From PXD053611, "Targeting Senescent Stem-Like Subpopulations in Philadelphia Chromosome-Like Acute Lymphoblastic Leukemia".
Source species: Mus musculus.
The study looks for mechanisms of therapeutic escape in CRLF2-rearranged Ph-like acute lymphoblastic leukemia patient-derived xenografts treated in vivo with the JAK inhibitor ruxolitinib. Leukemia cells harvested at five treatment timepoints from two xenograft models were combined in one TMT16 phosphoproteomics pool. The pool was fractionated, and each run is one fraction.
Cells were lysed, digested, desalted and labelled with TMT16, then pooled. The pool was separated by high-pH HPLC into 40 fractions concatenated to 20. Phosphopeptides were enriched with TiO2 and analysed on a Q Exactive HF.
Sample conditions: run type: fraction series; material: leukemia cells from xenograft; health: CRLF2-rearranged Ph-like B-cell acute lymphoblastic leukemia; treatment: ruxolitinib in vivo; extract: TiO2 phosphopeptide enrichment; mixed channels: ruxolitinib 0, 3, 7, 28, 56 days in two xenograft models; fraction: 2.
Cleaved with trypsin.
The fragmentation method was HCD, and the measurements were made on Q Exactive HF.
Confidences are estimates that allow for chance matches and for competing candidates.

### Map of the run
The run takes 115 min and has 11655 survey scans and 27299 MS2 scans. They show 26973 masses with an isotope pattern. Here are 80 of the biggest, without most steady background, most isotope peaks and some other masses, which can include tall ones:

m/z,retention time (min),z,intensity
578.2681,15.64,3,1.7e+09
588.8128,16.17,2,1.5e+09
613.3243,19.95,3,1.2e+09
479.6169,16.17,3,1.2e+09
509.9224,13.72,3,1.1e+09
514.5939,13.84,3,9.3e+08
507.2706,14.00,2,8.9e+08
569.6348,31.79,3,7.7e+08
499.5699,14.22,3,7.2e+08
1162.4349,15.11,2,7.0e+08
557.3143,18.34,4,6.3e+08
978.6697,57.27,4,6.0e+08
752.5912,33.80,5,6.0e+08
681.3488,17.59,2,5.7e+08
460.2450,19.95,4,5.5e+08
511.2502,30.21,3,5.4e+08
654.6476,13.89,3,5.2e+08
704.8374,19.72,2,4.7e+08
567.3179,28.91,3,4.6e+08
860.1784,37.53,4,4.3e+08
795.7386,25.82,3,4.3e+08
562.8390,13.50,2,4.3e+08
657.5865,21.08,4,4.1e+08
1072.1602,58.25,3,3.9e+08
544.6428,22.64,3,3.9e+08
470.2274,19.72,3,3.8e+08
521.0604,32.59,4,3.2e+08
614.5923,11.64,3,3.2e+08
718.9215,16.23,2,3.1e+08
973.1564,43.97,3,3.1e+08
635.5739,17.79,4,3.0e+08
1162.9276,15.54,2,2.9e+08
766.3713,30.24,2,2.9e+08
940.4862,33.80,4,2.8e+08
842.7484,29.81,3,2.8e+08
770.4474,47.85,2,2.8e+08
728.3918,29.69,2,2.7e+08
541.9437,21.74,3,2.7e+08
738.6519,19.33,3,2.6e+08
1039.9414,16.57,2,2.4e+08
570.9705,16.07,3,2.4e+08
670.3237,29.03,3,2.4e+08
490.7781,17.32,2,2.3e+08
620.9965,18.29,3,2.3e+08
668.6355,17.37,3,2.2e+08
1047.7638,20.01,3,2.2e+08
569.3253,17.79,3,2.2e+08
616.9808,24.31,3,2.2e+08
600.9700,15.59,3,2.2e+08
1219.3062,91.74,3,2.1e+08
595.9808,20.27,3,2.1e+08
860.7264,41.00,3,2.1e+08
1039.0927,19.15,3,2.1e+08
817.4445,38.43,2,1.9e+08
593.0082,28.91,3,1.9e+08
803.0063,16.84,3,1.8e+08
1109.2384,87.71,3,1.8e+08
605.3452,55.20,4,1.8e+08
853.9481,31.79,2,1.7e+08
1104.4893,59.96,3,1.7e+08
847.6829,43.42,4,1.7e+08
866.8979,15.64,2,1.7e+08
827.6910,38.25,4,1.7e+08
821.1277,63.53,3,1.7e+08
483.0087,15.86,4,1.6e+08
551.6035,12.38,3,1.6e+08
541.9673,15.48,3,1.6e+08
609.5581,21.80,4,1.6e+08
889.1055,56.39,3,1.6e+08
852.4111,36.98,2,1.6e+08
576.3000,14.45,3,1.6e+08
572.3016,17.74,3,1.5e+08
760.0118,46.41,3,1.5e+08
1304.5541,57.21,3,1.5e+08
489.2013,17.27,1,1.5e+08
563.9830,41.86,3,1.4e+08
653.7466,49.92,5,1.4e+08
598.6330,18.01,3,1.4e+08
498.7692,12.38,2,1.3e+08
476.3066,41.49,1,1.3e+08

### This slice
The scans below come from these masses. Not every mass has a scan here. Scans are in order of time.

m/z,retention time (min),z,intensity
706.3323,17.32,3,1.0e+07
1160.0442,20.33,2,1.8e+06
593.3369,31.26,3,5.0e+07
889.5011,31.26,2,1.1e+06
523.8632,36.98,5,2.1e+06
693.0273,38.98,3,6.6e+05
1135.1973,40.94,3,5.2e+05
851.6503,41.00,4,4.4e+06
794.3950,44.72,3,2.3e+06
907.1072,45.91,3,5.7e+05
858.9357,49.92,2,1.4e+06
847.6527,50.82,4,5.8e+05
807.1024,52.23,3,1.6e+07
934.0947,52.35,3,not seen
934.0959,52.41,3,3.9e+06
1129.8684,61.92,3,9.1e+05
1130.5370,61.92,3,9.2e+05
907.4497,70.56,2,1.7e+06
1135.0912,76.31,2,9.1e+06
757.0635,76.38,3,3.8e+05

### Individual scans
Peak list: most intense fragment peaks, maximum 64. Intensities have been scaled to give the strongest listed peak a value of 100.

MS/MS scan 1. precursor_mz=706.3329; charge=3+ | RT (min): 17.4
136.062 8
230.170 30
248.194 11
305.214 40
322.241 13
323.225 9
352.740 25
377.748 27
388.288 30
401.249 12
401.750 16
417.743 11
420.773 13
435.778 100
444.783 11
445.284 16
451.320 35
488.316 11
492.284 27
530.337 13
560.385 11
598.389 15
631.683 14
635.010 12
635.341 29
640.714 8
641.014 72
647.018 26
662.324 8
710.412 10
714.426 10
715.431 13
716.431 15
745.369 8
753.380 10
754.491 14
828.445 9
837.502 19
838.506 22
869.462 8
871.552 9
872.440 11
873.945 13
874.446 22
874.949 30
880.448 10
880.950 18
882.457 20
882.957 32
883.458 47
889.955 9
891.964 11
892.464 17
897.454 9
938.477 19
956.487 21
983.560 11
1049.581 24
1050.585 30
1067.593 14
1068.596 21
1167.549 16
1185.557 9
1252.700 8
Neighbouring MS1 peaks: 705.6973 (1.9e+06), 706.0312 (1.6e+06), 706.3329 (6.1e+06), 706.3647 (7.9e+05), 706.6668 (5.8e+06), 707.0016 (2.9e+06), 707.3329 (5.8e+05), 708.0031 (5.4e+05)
Putative peptide: [TMTpro]-S[Phospho]RSHS[Phospho]DNDRFK[TMTpro]
Assignment confidence: uncertain
Other candidates: [TMTpro]-S[Phospho]RS[Phospho]HSDNDRFK[TMTpro] (outside chance); [TMTpro]-SRS[Phospho]HS[Phospho]DNDRFK[TMTpro] (outside chance)
Peak annotations for the first candidate:
305.214,cleaved tag
451.320,y1
377.748,y3²⁺
492.284,y5²⁺
598.389,y2
754.491,y3
530.337,b2-H3PO4
983.560,y5

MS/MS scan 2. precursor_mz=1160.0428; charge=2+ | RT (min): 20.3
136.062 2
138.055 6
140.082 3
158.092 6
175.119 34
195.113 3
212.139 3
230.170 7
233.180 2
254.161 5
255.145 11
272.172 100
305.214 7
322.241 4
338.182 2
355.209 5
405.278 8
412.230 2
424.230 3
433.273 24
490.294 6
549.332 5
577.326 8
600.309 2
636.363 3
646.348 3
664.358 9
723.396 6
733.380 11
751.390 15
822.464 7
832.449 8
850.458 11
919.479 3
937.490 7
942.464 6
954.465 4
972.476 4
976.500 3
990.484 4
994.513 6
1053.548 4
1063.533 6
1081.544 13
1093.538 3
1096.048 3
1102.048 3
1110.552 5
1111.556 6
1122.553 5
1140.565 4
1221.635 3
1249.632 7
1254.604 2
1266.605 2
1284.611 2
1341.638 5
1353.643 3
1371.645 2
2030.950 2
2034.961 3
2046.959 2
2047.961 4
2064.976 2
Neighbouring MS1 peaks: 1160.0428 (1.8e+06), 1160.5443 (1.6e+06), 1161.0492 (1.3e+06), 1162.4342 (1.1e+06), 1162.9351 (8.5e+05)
Putative peptide: [TMTpro]-QGSSSVSGSPAPSTSGTST[Phospho]PR
Assignment confidence: probable
Peak annotations:
272.172,y2
175.119,y1
433.273,b1
751.390,b5
1081.544,b9
850.458,b6
733.380,b5-H2O
255.145,y2-NH3
664.358,b4
405.278,a1
832.449,b6-H2O
577.326,b3
822.464,a6
1249.632,b11
937.490,b7
305.214,cleaved tag
490.294,b2
994.513,b8
158.092,y1-NH3
1063.533,b9-H2O
723.396,a5
254.161,y2-H2O
549.332,a3
355.209,y3-H3PO4
1140.565,y12-H3PO4
1053.548,a9
972.476,y10-H3PO4
646.348,b4-H2O
1221.635,a11
919.479,b7-H2O
976.500,b8-H2O
636.363,a4
600.309,y6-H3PO4
1371.645,y15-H3PO4
1284.611,y14-H3PO4

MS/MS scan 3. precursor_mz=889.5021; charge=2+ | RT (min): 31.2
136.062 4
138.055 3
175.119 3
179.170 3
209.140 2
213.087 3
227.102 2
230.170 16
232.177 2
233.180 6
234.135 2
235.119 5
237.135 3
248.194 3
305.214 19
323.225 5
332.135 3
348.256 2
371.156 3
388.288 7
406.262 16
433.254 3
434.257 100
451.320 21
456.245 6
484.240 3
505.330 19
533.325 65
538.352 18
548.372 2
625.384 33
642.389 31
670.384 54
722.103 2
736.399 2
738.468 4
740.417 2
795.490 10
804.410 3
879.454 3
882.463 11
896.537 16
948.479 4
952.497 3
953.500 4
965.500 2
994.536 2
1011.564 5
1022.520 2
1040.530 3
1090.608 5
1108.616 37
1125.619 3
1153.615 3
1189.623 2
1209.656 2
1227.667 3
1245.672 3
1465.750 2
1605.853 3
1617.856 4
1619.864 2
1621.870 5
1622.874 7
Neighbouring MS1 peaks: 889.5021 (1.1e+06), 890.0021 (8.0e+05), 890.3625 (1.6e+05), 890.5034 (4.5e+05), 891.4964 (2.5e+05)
Putative peptide: [TMTpro]-Q[Deamidated]VHPDTGISSK[TMTpro]
Assignment confidence: secure
Peak annotations:
434.257,b1
533.325,b2
670.384,b3
1108.616,y8
625.384,y3
642.389,a3
451.320,y1
305.214,cleaved tag
505.330,a2
538.352,y2
896.537,y6
406.262,a1
882.463,b5
795.490,y5
1011.564,y7
235.119,HP internal
1090.608,y8-H2O
738.468,y4
1245.672,y9
237.135,VH internal
213.087,PD internal
484.240,PDTGI internal
1040.530,b7
1153.615,b8
371.156,PDTG internal
1227.667,y9-H2O
1125.619,a8
1022.520,b7-H2O
965.500,b6-H2O
994.536,y7-NH3
209.140,VH-CO internal

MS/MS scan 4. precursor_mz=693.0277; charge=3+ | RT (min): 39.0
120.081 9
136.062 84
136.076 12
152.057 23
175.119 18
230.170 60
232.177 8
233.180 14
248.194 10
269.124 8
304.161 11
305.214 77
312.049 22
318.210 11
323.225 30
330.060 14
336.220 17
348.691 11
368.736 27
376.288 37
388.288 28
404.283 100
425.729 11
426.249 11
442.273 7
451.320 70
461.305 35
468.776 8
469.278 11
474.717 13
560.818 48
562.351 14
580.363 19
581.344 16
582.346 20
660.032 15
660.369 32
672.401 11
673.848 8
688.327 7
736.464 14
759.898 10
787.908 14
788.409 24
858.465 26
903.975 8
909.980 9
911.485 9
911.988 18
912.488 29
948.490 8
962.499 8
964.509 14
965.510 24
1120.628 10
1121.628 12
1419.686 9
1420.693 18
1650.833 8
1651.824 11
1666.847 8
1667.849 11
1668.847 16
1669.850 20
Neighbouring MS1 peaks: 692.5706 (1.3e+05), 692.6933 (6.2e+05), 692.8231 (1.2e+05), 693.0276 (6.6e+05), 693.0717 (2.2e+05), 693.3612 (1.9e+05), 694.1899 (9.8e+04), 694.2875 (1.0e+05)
Putative peptide: [TMTpro]-VGPNADS[Phospho]LSDREK[TMTpro] at M+1
Assignment confidence: uncertain
Other candidates: [TMTpro]-VGPNADSLS[Phospho]DREK[TMTpro] at M+1 (uncertain)
Peak annotations for the first candidate:
404.283,b1
305.214,cleaved tag
451.320,y1
560.818,y7-H3PO4²⁺
376.288,a1
461.305,b2
660.369,precursor-H3PO4³⁺ isotope
368.736,y3²⁺
858.465,b6
788.409,y12-H3PO4²⁺ isotope
580.363,y2
660.032,precursor-H3PO4³⁺
787.908,y12-H3PO4²⁺
736.464,y3
562.351,y2-H2O
1121.628,y7-H3PO4 isotope
672.401,b4
426.249,y4²⁺
1120.628,y7-H3PO4
269.124,GPN internal

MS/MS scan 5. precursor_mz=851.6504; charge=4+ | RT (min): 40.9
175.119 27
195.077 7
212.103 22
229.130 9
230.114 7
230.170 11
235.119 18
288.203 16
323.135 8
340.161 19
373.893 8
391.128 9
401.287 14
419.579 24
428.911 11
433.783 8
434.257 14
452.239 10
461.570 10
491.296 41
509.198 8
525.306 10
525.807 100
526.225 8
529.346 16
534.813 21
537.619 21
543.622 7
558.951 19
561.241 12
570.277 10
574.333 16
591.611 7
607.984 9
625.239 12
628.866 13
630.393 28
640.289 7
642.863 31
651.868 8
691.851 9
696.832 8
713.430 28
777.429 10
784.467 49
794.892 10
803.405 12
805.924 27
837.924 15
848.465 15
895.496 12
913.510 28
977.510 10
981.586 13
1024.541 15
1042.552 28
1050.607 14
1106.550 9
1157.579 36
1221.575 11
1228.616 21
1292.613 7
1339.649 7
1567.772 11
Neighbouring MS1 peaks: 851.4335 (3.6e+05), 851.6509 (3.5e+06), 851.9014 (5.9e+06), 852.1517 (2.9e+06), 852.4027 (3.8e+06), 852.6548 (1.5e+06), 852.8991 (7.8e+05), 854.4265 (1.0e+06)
Putative peptide: [TMTpro]-EK[TMTpro]DS[Phospho]PHM[Oxidation]QDPNQADEEAM[Oxidation]TQIIR
Assignment confidence: secure
Peak annotations:
525.807,b4-H3PO4²⁺
784.467,y7-CH4SO
491.296,b3²⁺
1157.579,y10-CH4SO
642.863,b6-H3PO4²⁺
913.510,y8-CH4SO
630.393,y5
1042.552,y9-CH4SO
713.430,y6-CH4SO
175.119,y1
212.103,PN internal
1228.616,b5-NH3
340.161,PNQ internal
235.119,PH internal
574.333,b5-H3PO4²⁺
529.346,y4
288.203,y2
837.924,b9-H3PO4²⁺
848.465,y7
401.287,y3
434.257,b1
1050.607,b4-H3PO4
981.586,b3
625.239,PHM[Oxidation]QD internal
1567.772,y14-CH4SO
1221.575,y10
777.429,y6
977.510,y8
461.570,b6³⁺
1106.550,y9
391.128,M[Oxidation]QD internal
691.851,b6²⁺
433.783,b2²⁺
526.225,PNQAD internal
591.611,b9³⁺
230.114,TQ internal
1292.613,y11

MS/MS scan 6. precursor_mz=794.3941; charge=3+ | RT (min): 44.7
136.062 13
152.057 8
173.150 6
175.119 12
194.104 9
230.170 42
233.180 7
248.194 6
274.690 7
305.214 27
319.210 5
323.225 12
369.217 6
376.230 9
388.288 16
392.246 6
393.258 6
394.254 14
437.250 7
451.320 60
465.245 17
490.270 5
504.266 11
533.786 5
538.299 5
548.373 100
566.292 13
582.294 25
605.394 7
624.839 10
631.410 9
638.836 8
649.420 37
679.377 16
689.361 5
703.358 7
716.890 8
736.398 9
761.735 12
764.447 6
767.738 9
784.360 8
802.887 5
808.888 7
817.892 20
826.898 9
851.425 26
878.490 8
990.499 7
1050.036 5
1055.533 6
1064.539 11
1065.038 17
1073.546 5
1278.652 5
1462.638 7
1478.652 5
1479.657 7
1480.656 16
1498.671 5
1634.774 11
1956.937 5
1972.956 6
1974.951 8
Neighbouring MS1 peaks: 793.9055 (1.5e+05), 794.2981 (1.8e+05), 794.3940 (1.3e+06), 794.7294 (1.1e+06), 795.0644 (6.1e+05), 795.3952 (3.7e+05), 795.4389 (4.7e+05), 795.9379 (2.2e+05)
Putative peptide: [TMTpro]-C[Carbamidomethyl]TLGDRSS[Phospho]LENDTPK[TMTpro]
Assignment confidence: uncertain
Other candidates: [TMTpro]-C[Carbamidomethyl]TLGDRS[Phospho]SLENDTPK[TMTpro] (uncertain)
Peak annotations for the first candidate:
548.373,y2
451.320,y1
649.420,y3
305.214,cleaved tag
851.425,b5
582.294,b8-H3PO4²⁺
817.892,b12-H3PO4²⁺
465.245,b1
679.377,b3
566.292,b2
761.735,precursor-H3PO4³⁺
1634.774,b12-H3PO4
504.266,b6²⁺
631.410,y3-H2O
736.398,b4
638.836,b9-H3PO4²⁺
716.890,y10-H3PO4²⁺
878.490,y5
437.250,a1
703.358,b10-H3PO4²⁺
990.499,b6-NH3
274.690,y2²⁺
764.447,y4
538.299,a2

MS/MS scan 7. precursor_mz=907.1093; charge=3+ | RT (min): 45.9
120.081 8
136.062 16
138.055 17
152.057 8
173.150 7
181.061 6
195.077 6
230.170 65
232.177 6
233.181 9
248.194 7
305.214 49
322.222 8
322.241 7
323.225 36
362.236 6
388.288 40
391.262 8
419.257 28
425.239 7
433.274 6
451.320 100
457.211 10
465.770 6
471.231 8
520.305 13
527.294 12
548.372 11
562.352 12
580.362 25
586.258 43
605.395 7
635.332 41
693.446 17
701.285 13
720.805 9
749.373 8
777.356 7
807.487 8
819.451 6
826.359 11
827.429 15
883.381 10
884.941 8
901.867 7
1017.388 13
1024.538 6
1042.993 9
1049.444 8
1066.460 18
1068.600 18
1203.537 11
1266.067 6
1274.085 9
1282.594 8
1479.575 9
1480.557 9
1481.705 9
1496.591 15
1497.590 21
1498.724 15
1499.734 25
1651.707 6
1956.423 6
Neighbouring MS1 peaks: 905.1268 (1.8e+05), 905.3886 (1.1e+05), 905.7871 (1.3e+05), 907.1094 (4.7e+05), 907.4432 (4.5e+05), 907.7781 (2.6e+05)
Putative peptide: [TMTpro]-NTDNSDDNRAEDNFNLEK[TMTpro]
Assignment confidence: secure
Peak annotations:
451.320,y1
305.214,cleaved tag
635.332,b3
419.257,b1
580.362,y2
1066.460,b7
1068.600,y6
693.446,y3
827.429,y11²⁺
520.305,b2
562.352,y2-H2O
826.359,b12²⁺
457.211,DNRA internal
883.381,b13²⁺
1042.993,y15²⁺
807.487,y4
120.081,immonium F
471.231,NRAE internal
749.373,b4
391.262,a1
884.941,y12²⁺
1651.707,b12

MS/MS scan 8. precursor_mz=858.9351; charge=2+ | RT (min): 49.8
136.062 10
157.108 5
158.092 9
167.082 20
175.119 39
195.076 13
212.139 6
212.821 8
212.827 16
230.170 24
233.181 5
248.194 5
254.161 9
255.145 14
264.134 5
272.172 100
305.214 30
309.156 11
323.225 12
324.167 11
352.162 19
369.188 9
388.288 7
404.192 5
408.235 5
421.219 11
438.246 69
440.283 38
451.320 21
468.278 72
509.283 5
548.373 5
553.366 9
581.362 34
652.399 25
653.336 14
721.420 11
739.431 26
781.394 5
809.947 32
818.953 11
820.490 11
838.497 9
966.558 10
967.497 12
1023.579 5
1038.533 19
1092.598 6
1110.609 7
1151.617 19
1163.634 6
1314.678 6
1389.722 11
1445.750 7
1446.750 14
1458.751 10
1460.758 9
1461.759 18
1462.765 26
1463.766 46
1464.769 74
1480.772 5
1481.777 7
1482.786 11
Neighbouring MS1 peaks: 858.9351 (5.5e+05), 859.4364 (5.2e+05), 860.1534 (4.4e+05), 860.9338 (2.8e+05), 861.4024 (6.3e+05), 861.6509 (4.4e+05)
Putative peptide: [TMTpro]-YIASVQGSAPS[Phospho]PR
Assignment confidence: secure
Peak annotations:
272.172,y2
468.278,b1
438.246,y4-H3PO4
175.119,y1
440.283,a1
581.362,b2
809.947,precursor-H3PO4²⁺
305.214,cleaved tag
739.431,b4
652.399,b3
1151.617,y12-H3PO4
1038.533,y11-H3PO4
653.336,y7-H3PO4
255.145,y2-NH3
967.497,y10-H3PO4
820.490,b5-H2O
721.420,b4-H2O
966.558,b6
553.366,a2
254.161,y2-H2O
158.092,y1-NH3
838.497,b5
1110.609,b8
1163.634,b9-H2O
1092.598,b8-H2O
1023.579,b7
157.108,y1-H2O
781.394,y8-H3PO4
509.283,y5-H3PO4

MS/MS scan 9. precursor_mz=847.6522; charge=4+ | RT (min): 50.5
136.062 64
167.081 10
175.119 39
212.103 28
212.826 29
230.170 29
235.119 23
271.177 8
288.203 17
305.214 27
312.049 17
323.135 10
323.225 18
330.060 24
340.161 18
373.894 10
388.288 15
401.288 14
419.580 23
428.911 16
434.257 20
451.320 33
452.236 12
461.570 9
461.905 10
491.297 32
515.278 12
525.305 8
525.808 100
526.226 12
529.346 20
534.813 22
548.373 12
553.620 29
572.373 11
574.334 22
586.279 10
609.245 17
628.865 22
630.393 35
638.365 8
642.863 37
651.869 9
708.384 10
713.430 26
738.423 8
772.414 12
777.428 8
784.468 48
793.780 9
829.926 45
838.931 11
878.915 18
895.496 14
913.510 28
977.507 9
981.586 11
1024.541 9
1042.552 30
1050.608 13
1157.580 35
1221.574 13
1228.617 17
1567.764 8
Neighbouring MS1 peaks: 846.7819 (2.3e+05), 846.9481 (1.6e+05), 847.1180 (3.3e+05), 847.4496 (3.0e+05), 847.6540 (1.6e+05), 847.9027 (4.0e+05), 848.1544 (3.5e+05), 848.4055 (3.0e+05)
Against scan 5, the neutral mass is about 15.99 Da lighter. The peaks in common include that scan's y1, y2, y3, y4, y5, y6, y8 and y10. Moved by the same mass, divided by the ion's charge: scan 5's b9³⁺ to 586.279.
Putative peptide: [TMTpro]-EK[TMTpro]DS[Phospho]PHMQDPNQADEEAM[Oxidation]TQIIR
Assignment confidence: secure
Peak annotations:
525.808,b4-H3PO4²⁺
784.468,y7-CH4SO
829.926,b9-H3PO4²⁺
175.119,y1
642.863,b6-H3PO4²⁺
630.393,y5
1157.580,y10-CH4SO
491.297,b3²⁺
1042.552,y9-CH4SO
913.510,y8-CH4SO
305.214,cleaved tag
713.430,y6-CH4SO
574.334,b5-H3PO4²⁺
434.257,b1
529.346,y4
340.161,PNQ internal
878.915,b9²⁺
288.203,y2
609.245,PHMQD internal
1228.617,b5-NH3
401.288,y3
1050.608,b4-H3PO4
1221.574,y10
772.414,b8-H3PO4²⁺
526.226,PNQAD internal
981.586,b3
586.279,b9³⁺
461.905,b6³⁺ isotope
708.384,b7-H3PO4²⁺
461.570,b6³⁺
977.507,y8
1567.764,y14-CH4SO
777.428,y6
271.177,y2-NH3

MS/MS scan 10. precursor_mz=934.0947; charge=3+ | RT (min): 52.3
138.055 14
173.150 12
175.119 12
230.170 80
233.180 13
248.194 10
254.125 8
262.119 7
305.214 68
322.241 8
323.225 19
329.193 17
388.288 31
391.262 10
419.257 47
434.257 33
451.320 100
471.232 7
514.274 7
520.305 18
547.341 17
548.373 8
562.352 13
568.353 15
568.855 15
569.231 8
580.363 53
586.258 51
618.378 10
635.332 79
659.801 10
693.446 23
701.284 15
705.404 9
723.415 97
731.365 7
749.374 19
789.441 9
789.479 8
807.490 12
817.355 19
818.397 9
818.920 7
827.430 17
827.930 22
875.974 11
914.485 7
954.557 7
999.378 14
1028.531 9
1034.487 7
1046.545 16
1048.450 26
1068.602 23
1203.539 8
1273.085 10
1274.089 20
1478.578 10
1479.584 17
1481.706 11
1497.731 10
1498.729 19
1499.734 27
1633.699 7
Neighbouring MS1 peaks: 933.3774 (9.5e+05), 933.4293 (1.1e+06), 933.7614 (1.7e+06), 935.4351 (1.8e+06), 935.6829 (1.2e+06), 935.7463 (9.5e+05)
Putative peptide: [TMTpro]-NTDNS[Phospho]DDNRAEDNFNLEK[TMTpro] at M+1
Assignment confidence: secure
Peak annotations:
451.320,y1
635.332,b3
305.214,cleaved tag
580.363,y2
419.257,b1
1048.450,b7-H3PO4
1068.602,y6
693.446,y3
827.930,y11²⁺ isotope
749.374,b4
817.355,b12-H3PO4²⁺
520.305,b2
827.430,y11²⁺
562.352,y2-H2O
807.490,y4
659.801,b9-H3PO4²⁺
391.262,a1
818.397,b5-H3PO4
789.479,y4-H2O
954.557,y5
818.920,y11-NH3²⁺
1633.699,b12-H3PO4
471.232,NRAE internal
731.365,b4-H2O

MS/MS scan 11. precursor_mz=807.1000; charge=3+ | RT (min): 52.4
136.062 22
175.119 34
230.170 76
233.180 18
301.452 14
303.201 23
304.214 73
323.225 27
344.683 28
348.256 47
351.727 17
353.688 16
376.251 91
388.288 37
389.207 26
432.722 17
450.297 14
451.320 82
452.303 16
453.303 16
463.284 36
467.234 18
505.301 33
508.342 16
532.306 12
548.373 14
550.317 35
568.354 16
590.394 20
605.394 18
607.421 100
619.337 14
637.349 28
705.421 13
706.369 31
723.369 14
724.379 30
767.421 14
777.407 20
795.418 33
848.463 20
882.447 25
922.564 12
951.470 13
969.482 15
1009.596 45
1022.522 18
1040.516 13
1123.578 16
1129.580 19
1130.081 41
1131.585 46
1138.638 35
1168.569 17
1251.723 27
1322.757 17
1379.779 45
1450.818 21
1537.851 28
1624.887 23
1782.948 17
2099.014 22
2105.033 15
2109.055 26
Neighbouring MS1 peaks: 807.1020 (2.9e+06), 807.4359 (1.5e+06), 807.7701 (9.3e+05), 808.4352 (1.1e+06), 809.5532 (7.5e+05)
Putative peptide: [TMTpro]-ASSSSASSAGALESSLDRK[TMTpro]
Assignment confidence: secure
Peak annotations:
607.421,y2
376.251,b1
451.320,y1
304.214,y2²⁺
348.256,a1
1009.596,y6
1379.779,y10
463.284,b2
1138.638,y7
550.317,b3
505.301,y6²⁺
795.418,b6
706.369,b5-H2O
724.379,b5
637.349,b4
1537.851,y12
1251.723,y8
882.447,b7
1624.887,y13
1450.818,y11
590.394,y2-NH3
848.463,y14²⁺
777.407,b6-H2O
1022.522,y18²⁺
1782.948,y15
1168.569,b11
1322.757,y9
969.482,b8
619.337,b4-H2O
767.421,a6
1040.516,b9
951.470,b8-H2O
705.421,y3-NH3
922.564,y5
532.306,b3-H2O

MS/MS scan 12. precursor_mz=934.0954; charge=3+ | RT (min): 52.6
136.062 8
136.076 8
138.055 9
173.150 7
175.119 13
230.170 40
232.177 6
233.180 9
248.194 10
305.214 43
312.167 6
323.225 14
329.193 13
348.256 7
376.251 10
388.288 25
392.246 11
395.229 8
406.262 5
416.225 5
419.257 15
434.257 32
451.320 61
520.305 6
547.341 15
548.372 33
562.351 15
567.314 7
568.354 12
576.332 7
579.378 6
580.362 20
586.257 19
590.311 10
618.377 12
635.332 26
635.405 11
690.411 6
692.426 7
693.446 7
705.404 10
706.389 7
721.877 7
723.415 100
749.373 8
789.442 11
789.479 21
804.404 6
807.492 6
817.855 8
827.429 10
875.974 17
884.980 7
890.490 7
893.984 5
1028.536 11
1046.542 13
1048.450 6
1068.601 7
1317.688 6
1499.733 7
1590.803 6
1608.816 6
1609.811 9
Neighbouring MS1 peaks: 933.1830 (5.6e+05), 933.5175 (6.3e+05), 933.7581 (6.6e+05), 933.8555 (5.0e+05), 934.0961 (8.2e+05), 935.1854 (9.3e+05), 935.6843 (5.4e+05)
Putative peptide: [TMTpro]-NTDNS[Phospho]DDNRAEDNFNLEK[TMTpro] at M+1
Assignment confidence: secure
Peak annotations:
451.320,y1
305.214,cleaved tag
635.332,b3
789.479,y4-H2O
580.362,y2
562.351,y2-H2O
419.257,b1
827.429,y11²⁺
749.373,b4
1068.601,y6
693.446,y3
1048.450,b7-H3PO4
520.305,b2
807.492,y4

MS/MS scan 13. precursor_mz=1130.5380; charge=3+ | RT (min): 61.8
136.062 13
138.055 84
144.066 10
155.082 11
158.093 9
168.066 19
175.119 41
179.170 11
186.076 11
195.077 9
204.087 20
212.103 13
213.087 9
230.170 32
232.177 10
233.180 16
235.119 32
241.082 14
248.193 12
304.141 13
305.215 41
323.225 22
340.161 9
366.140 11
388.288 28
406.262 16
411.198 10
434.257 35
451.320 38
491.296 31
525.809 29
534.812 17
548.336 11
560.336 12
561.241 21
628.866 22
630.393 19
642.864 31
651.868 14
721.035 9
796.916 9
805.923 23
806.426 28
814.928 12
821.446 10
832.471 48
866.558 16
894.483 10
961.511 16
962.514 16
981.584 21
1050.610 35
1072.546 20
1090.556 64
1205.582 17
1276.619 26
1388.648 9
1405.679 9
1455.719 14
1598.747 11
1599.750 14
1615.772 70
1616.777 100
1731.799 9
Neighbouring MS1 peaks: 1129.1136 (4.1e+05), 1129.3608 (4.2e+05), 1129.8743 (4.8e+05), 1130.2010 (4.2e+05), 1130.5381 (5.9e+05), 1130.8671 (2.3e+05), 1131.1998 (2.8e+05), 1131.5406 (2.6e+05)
Putative peptide: [TMTpro]-EK[TMTpro]DS[Phospho]PHM[Oxidation]QDPNQADEEAMTQIIR at M+2
Assignment confidence: probable
Peak annotations:
1616.777,y14 isotope
1615.772,y14
1090.556,y9
832.471,y7
305.215,cleaved tag
175.119,y1
1050.610,b4-H3PO4
434.257,b1
491.296,b3²⁺
642.864,b6-H3PO4²⁺
525.809,b4-H3PO4²⁺
1276.619,y11
981.584,b3
1072.546,y9-H2O
630.393,y5
1205.582,y10
962.514,y8 isotope
961.511,y8
406.262,a1
866.558,b2
1599.750,y14-NH3 isotope
1598.747,y14-NH3
411.198,PNQA internal
158.093,y1-NH3
340.161,PNQ internal

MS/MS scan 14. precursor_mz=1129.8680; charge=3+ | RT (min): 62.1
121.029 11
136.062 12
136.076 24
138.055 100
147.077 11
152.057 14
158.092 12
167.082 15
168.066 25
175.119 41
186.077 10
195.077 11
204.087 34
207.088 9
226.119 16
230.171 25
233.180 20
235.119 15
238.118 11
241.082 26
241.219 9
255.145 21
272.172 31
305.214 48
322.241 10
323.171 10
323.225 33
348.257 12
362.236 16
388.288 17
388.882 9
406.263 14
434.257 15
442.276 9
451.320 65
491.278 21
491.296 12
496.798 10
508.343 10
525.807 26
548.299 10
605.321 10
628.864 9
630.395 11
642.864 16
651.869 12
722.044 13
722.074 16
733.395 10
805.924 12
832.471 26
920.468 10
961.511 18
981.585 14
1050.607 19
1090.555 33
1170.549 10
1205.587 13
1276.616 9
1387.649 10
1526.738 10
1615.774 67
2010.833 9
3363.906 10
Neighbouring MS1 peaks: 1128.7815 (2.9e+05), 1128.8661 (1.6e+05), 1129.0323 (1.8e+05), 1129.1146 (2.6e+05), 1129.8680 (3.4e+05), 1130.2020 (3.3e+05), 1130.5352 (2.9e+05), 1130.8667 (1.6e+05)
Same neutral mass as scan 9, at another charge, but 12 min later. A modification may sit on another residue here, which would move the fragments between the two sites. Shared peaks include scan 9's b1, b3, b3²⁺, y1 and y5.
Putative peptide: [TMTpro]-EK[TMTpro]DS[Phospho]PHM[Oxidation]QDPNQADEEAMTQIIR
Assignment confidence: secure
Peak annotations:
1615.774,y14
305.214,cleaved tag
175.119,y1
1090.555,y9
525.807,b4-H3PO4²⁺
832.471,y7
1050.607,b4-H3PO4
961.511,y8
642.864,b6-H3PO4²⁺
434.257,b1
981.585,b3
406.263,a1
1205.587,y10
491.296,b3²⁺
158.092,y1-NH3
630.395,y5
1387.649,y12-NH3
1276.616,y11

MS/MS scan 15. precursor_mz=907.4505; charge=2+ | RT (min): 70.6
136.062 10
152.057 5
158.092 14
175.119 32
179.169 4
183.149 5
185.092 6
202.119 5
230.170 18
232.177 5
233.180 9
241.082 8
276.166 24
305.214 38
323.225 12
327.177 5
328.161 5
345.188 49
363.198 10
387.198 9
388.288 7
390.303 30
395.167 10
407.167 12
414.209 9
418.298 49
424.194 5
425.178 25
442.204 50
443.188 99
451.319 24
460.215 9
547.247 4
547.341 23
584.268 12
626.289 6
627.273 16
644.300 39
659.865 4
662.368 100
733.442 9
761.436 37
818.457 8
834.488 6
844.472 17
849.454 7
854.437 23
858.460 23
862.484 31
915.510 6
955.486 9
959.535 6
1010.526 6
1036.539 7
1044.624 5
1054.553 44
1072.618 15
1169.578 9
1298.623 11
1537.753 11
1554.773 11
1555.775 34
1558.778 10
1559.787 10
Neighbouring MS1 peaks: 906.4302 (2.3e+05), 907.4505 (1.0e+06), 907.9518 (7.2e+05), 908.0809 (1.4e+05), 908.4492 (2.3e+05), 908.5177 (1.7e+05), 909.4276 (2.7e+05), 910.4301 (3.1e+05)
Putative peptide: [TMTpro]-IEDVTPIPSDS[Phospho]TR
Assignment confidence: probable
Other candidates: [TMTpro]-IEDVTPIPS[Phospho]DSTR (outside chance)
Peak annotations for the first candidate:
662.368,b3
418.298,b1
345.188,y3-H3PO4
1054.553,y10-H3PO4
644.300,y6-H3PO4
305.214,cleaved tag
761.436,b4
175.119,y1
862.484,b5
390.303,a1
276.166,y2
854.437,y8-H3PO4
858.460,precursor-H3PO4²⁺
547.341,b2
844.472,b5-H2O
1072.618,b7
158.092,y1-NH3
1298.623,y12-H3PO4
955.486,y9-H3PO4
733.442,a4
1169.578,y11-H3PO4
460.215,y4-H3PO4
185.092,PS internal
834.488,a5
959.535,b6
1044.624,a7
547.247,y5-H3PO4

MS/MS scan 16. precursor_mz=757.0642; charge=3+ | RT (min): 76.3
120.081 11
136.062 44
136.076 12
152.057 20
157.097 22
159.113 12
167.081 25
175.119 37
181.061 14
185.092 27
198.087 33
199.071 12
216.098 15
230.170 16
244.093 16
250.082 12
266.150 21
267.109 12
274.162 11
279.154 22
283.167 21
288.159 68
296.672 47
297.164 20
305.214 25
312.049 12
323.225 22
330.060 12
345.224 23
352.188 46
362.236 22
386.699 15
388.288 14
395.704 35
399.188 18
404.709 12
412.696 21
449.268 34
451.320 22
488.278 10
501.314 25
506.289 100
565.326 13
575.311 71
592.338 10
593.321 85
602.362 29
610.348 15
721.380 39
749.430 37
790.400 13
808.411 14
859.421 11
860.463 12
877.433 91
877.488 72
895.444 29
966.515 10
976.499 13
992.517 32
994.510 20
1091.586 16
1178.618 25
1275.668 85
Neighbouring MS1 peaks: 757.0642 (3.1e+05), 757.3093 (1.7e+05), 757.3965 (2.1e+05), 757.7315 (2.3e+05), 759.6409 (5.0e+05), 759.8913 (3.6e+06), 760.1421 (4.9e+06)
Putative peptide: [TMTpro]-GSGSQSSVPSVDQFTGVGIR
Assignment confidence: secure
Peak annotations:
506.289,b3
877.433,b7-H2O
593.321,b4
1275.668,y12
877.488,y8
575.311,b4-H2O
721.380,b5
175.119,y1
749.430,y7
449.268,b2
198.087,SQ-H2O internal
992.517,y9
895.444,b7
602.362,y6
185.092,PS internal
501.314,y5
167.081,PS-H2O internal
305.214,cleaved tag
345.224,y3
157.097,GV internal
362.236,b1
994.510,b8
399.188,PSVD internal
244.093,DQ internal
216.098,SQ internal
808.411,b6
790.400,b6-H2O
976.499,b8-H2O
565.326,a4
860.463,y8-NH3
120.081,immonium F
488.278,b3-H2O
966.515,a8

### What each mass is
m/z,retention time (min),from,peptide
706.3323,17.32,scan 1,[TMTpro]-S[Phospho]RSHS[Phospho]DNDRFK[TMTpro] (site uncertain)
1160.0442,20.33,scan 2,[TMTpro]-QGSSSVSGSPAPSTSGTST[Phospho]PR
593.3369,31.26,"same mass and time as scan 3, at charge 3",[TMTpro]-Q[Deamidated]VHPDTGISSK[TMTpro]
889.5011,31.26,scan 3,[TMTpro]-Q[Deamidated]VHPDTGISSK[TMTpro]
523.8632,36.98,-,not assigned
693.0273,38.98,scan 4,[TMTpro]-VGPNADS[Phospho]LSDREK[TMTpro] at M+1 (site uncertain)
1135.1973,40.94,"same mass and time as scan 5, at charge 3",[TMTpro]-EK[TMTpro]DS[Phospho]PHM[Oxidation]QDPNQADEEAM[Oxidation]TQIIR
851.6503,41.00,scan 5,[TMTpro]-EK[TMTpro]DS[Phospho]PHM[Oxidation]QDPNQADEEAM[Oxidation]TQIIR
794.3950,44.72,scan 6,[TMTpro]-C[Carbamidomethyl]TLGDRSS[Phospho]LENDTPK[TMTpro] (site uncertain)
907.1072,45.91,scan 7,[TMTpro]-NTDNSDDNRAEDNFNLEK[TMTpro]
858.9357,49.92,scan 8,[TMTpro]-YIASVQGSAPS[Phospho]PR
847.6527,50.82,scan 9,[TMTpro]-EK[TMTpro]DS[Phospho]PHMQDPNQADEEAM[Oxidation]TQIIR
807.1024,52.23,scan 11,[TMTpro]-ASSSSASSAGALESSLDRK[TMTpro]
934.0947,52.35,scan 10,[TMTpro]-NTDNS[Phospho]DDNRAEDNFNLEK[TMTpro] at M+1
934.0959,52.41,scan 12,[TMTpro]-NTDNS[Phospho]DDNRAEDNFNLEK[TMTpro] at M+1
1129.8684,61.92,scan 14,[TMTpro]-EK[TMTpro]DS[Phospho]PHM[Oxidation]QDPNQADEEAMTQIIR
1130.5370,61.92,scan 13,[TMTpro]-EK[TMTpro]DS[Phospho]PHM[Oxidation]QDPNQADEEAMTQIIR at M+2
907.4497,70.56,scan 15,[TMTpro]-IEDVTPIPSDS[Phospho]TR (site uncertain)
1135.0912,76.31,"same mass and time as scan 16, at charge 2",[TMTpro]-GSGSQSSVPSVDQFTGVGIR
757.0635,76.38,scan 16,[TMTpro]-GSGSQSSVPSVDQFTGVGIR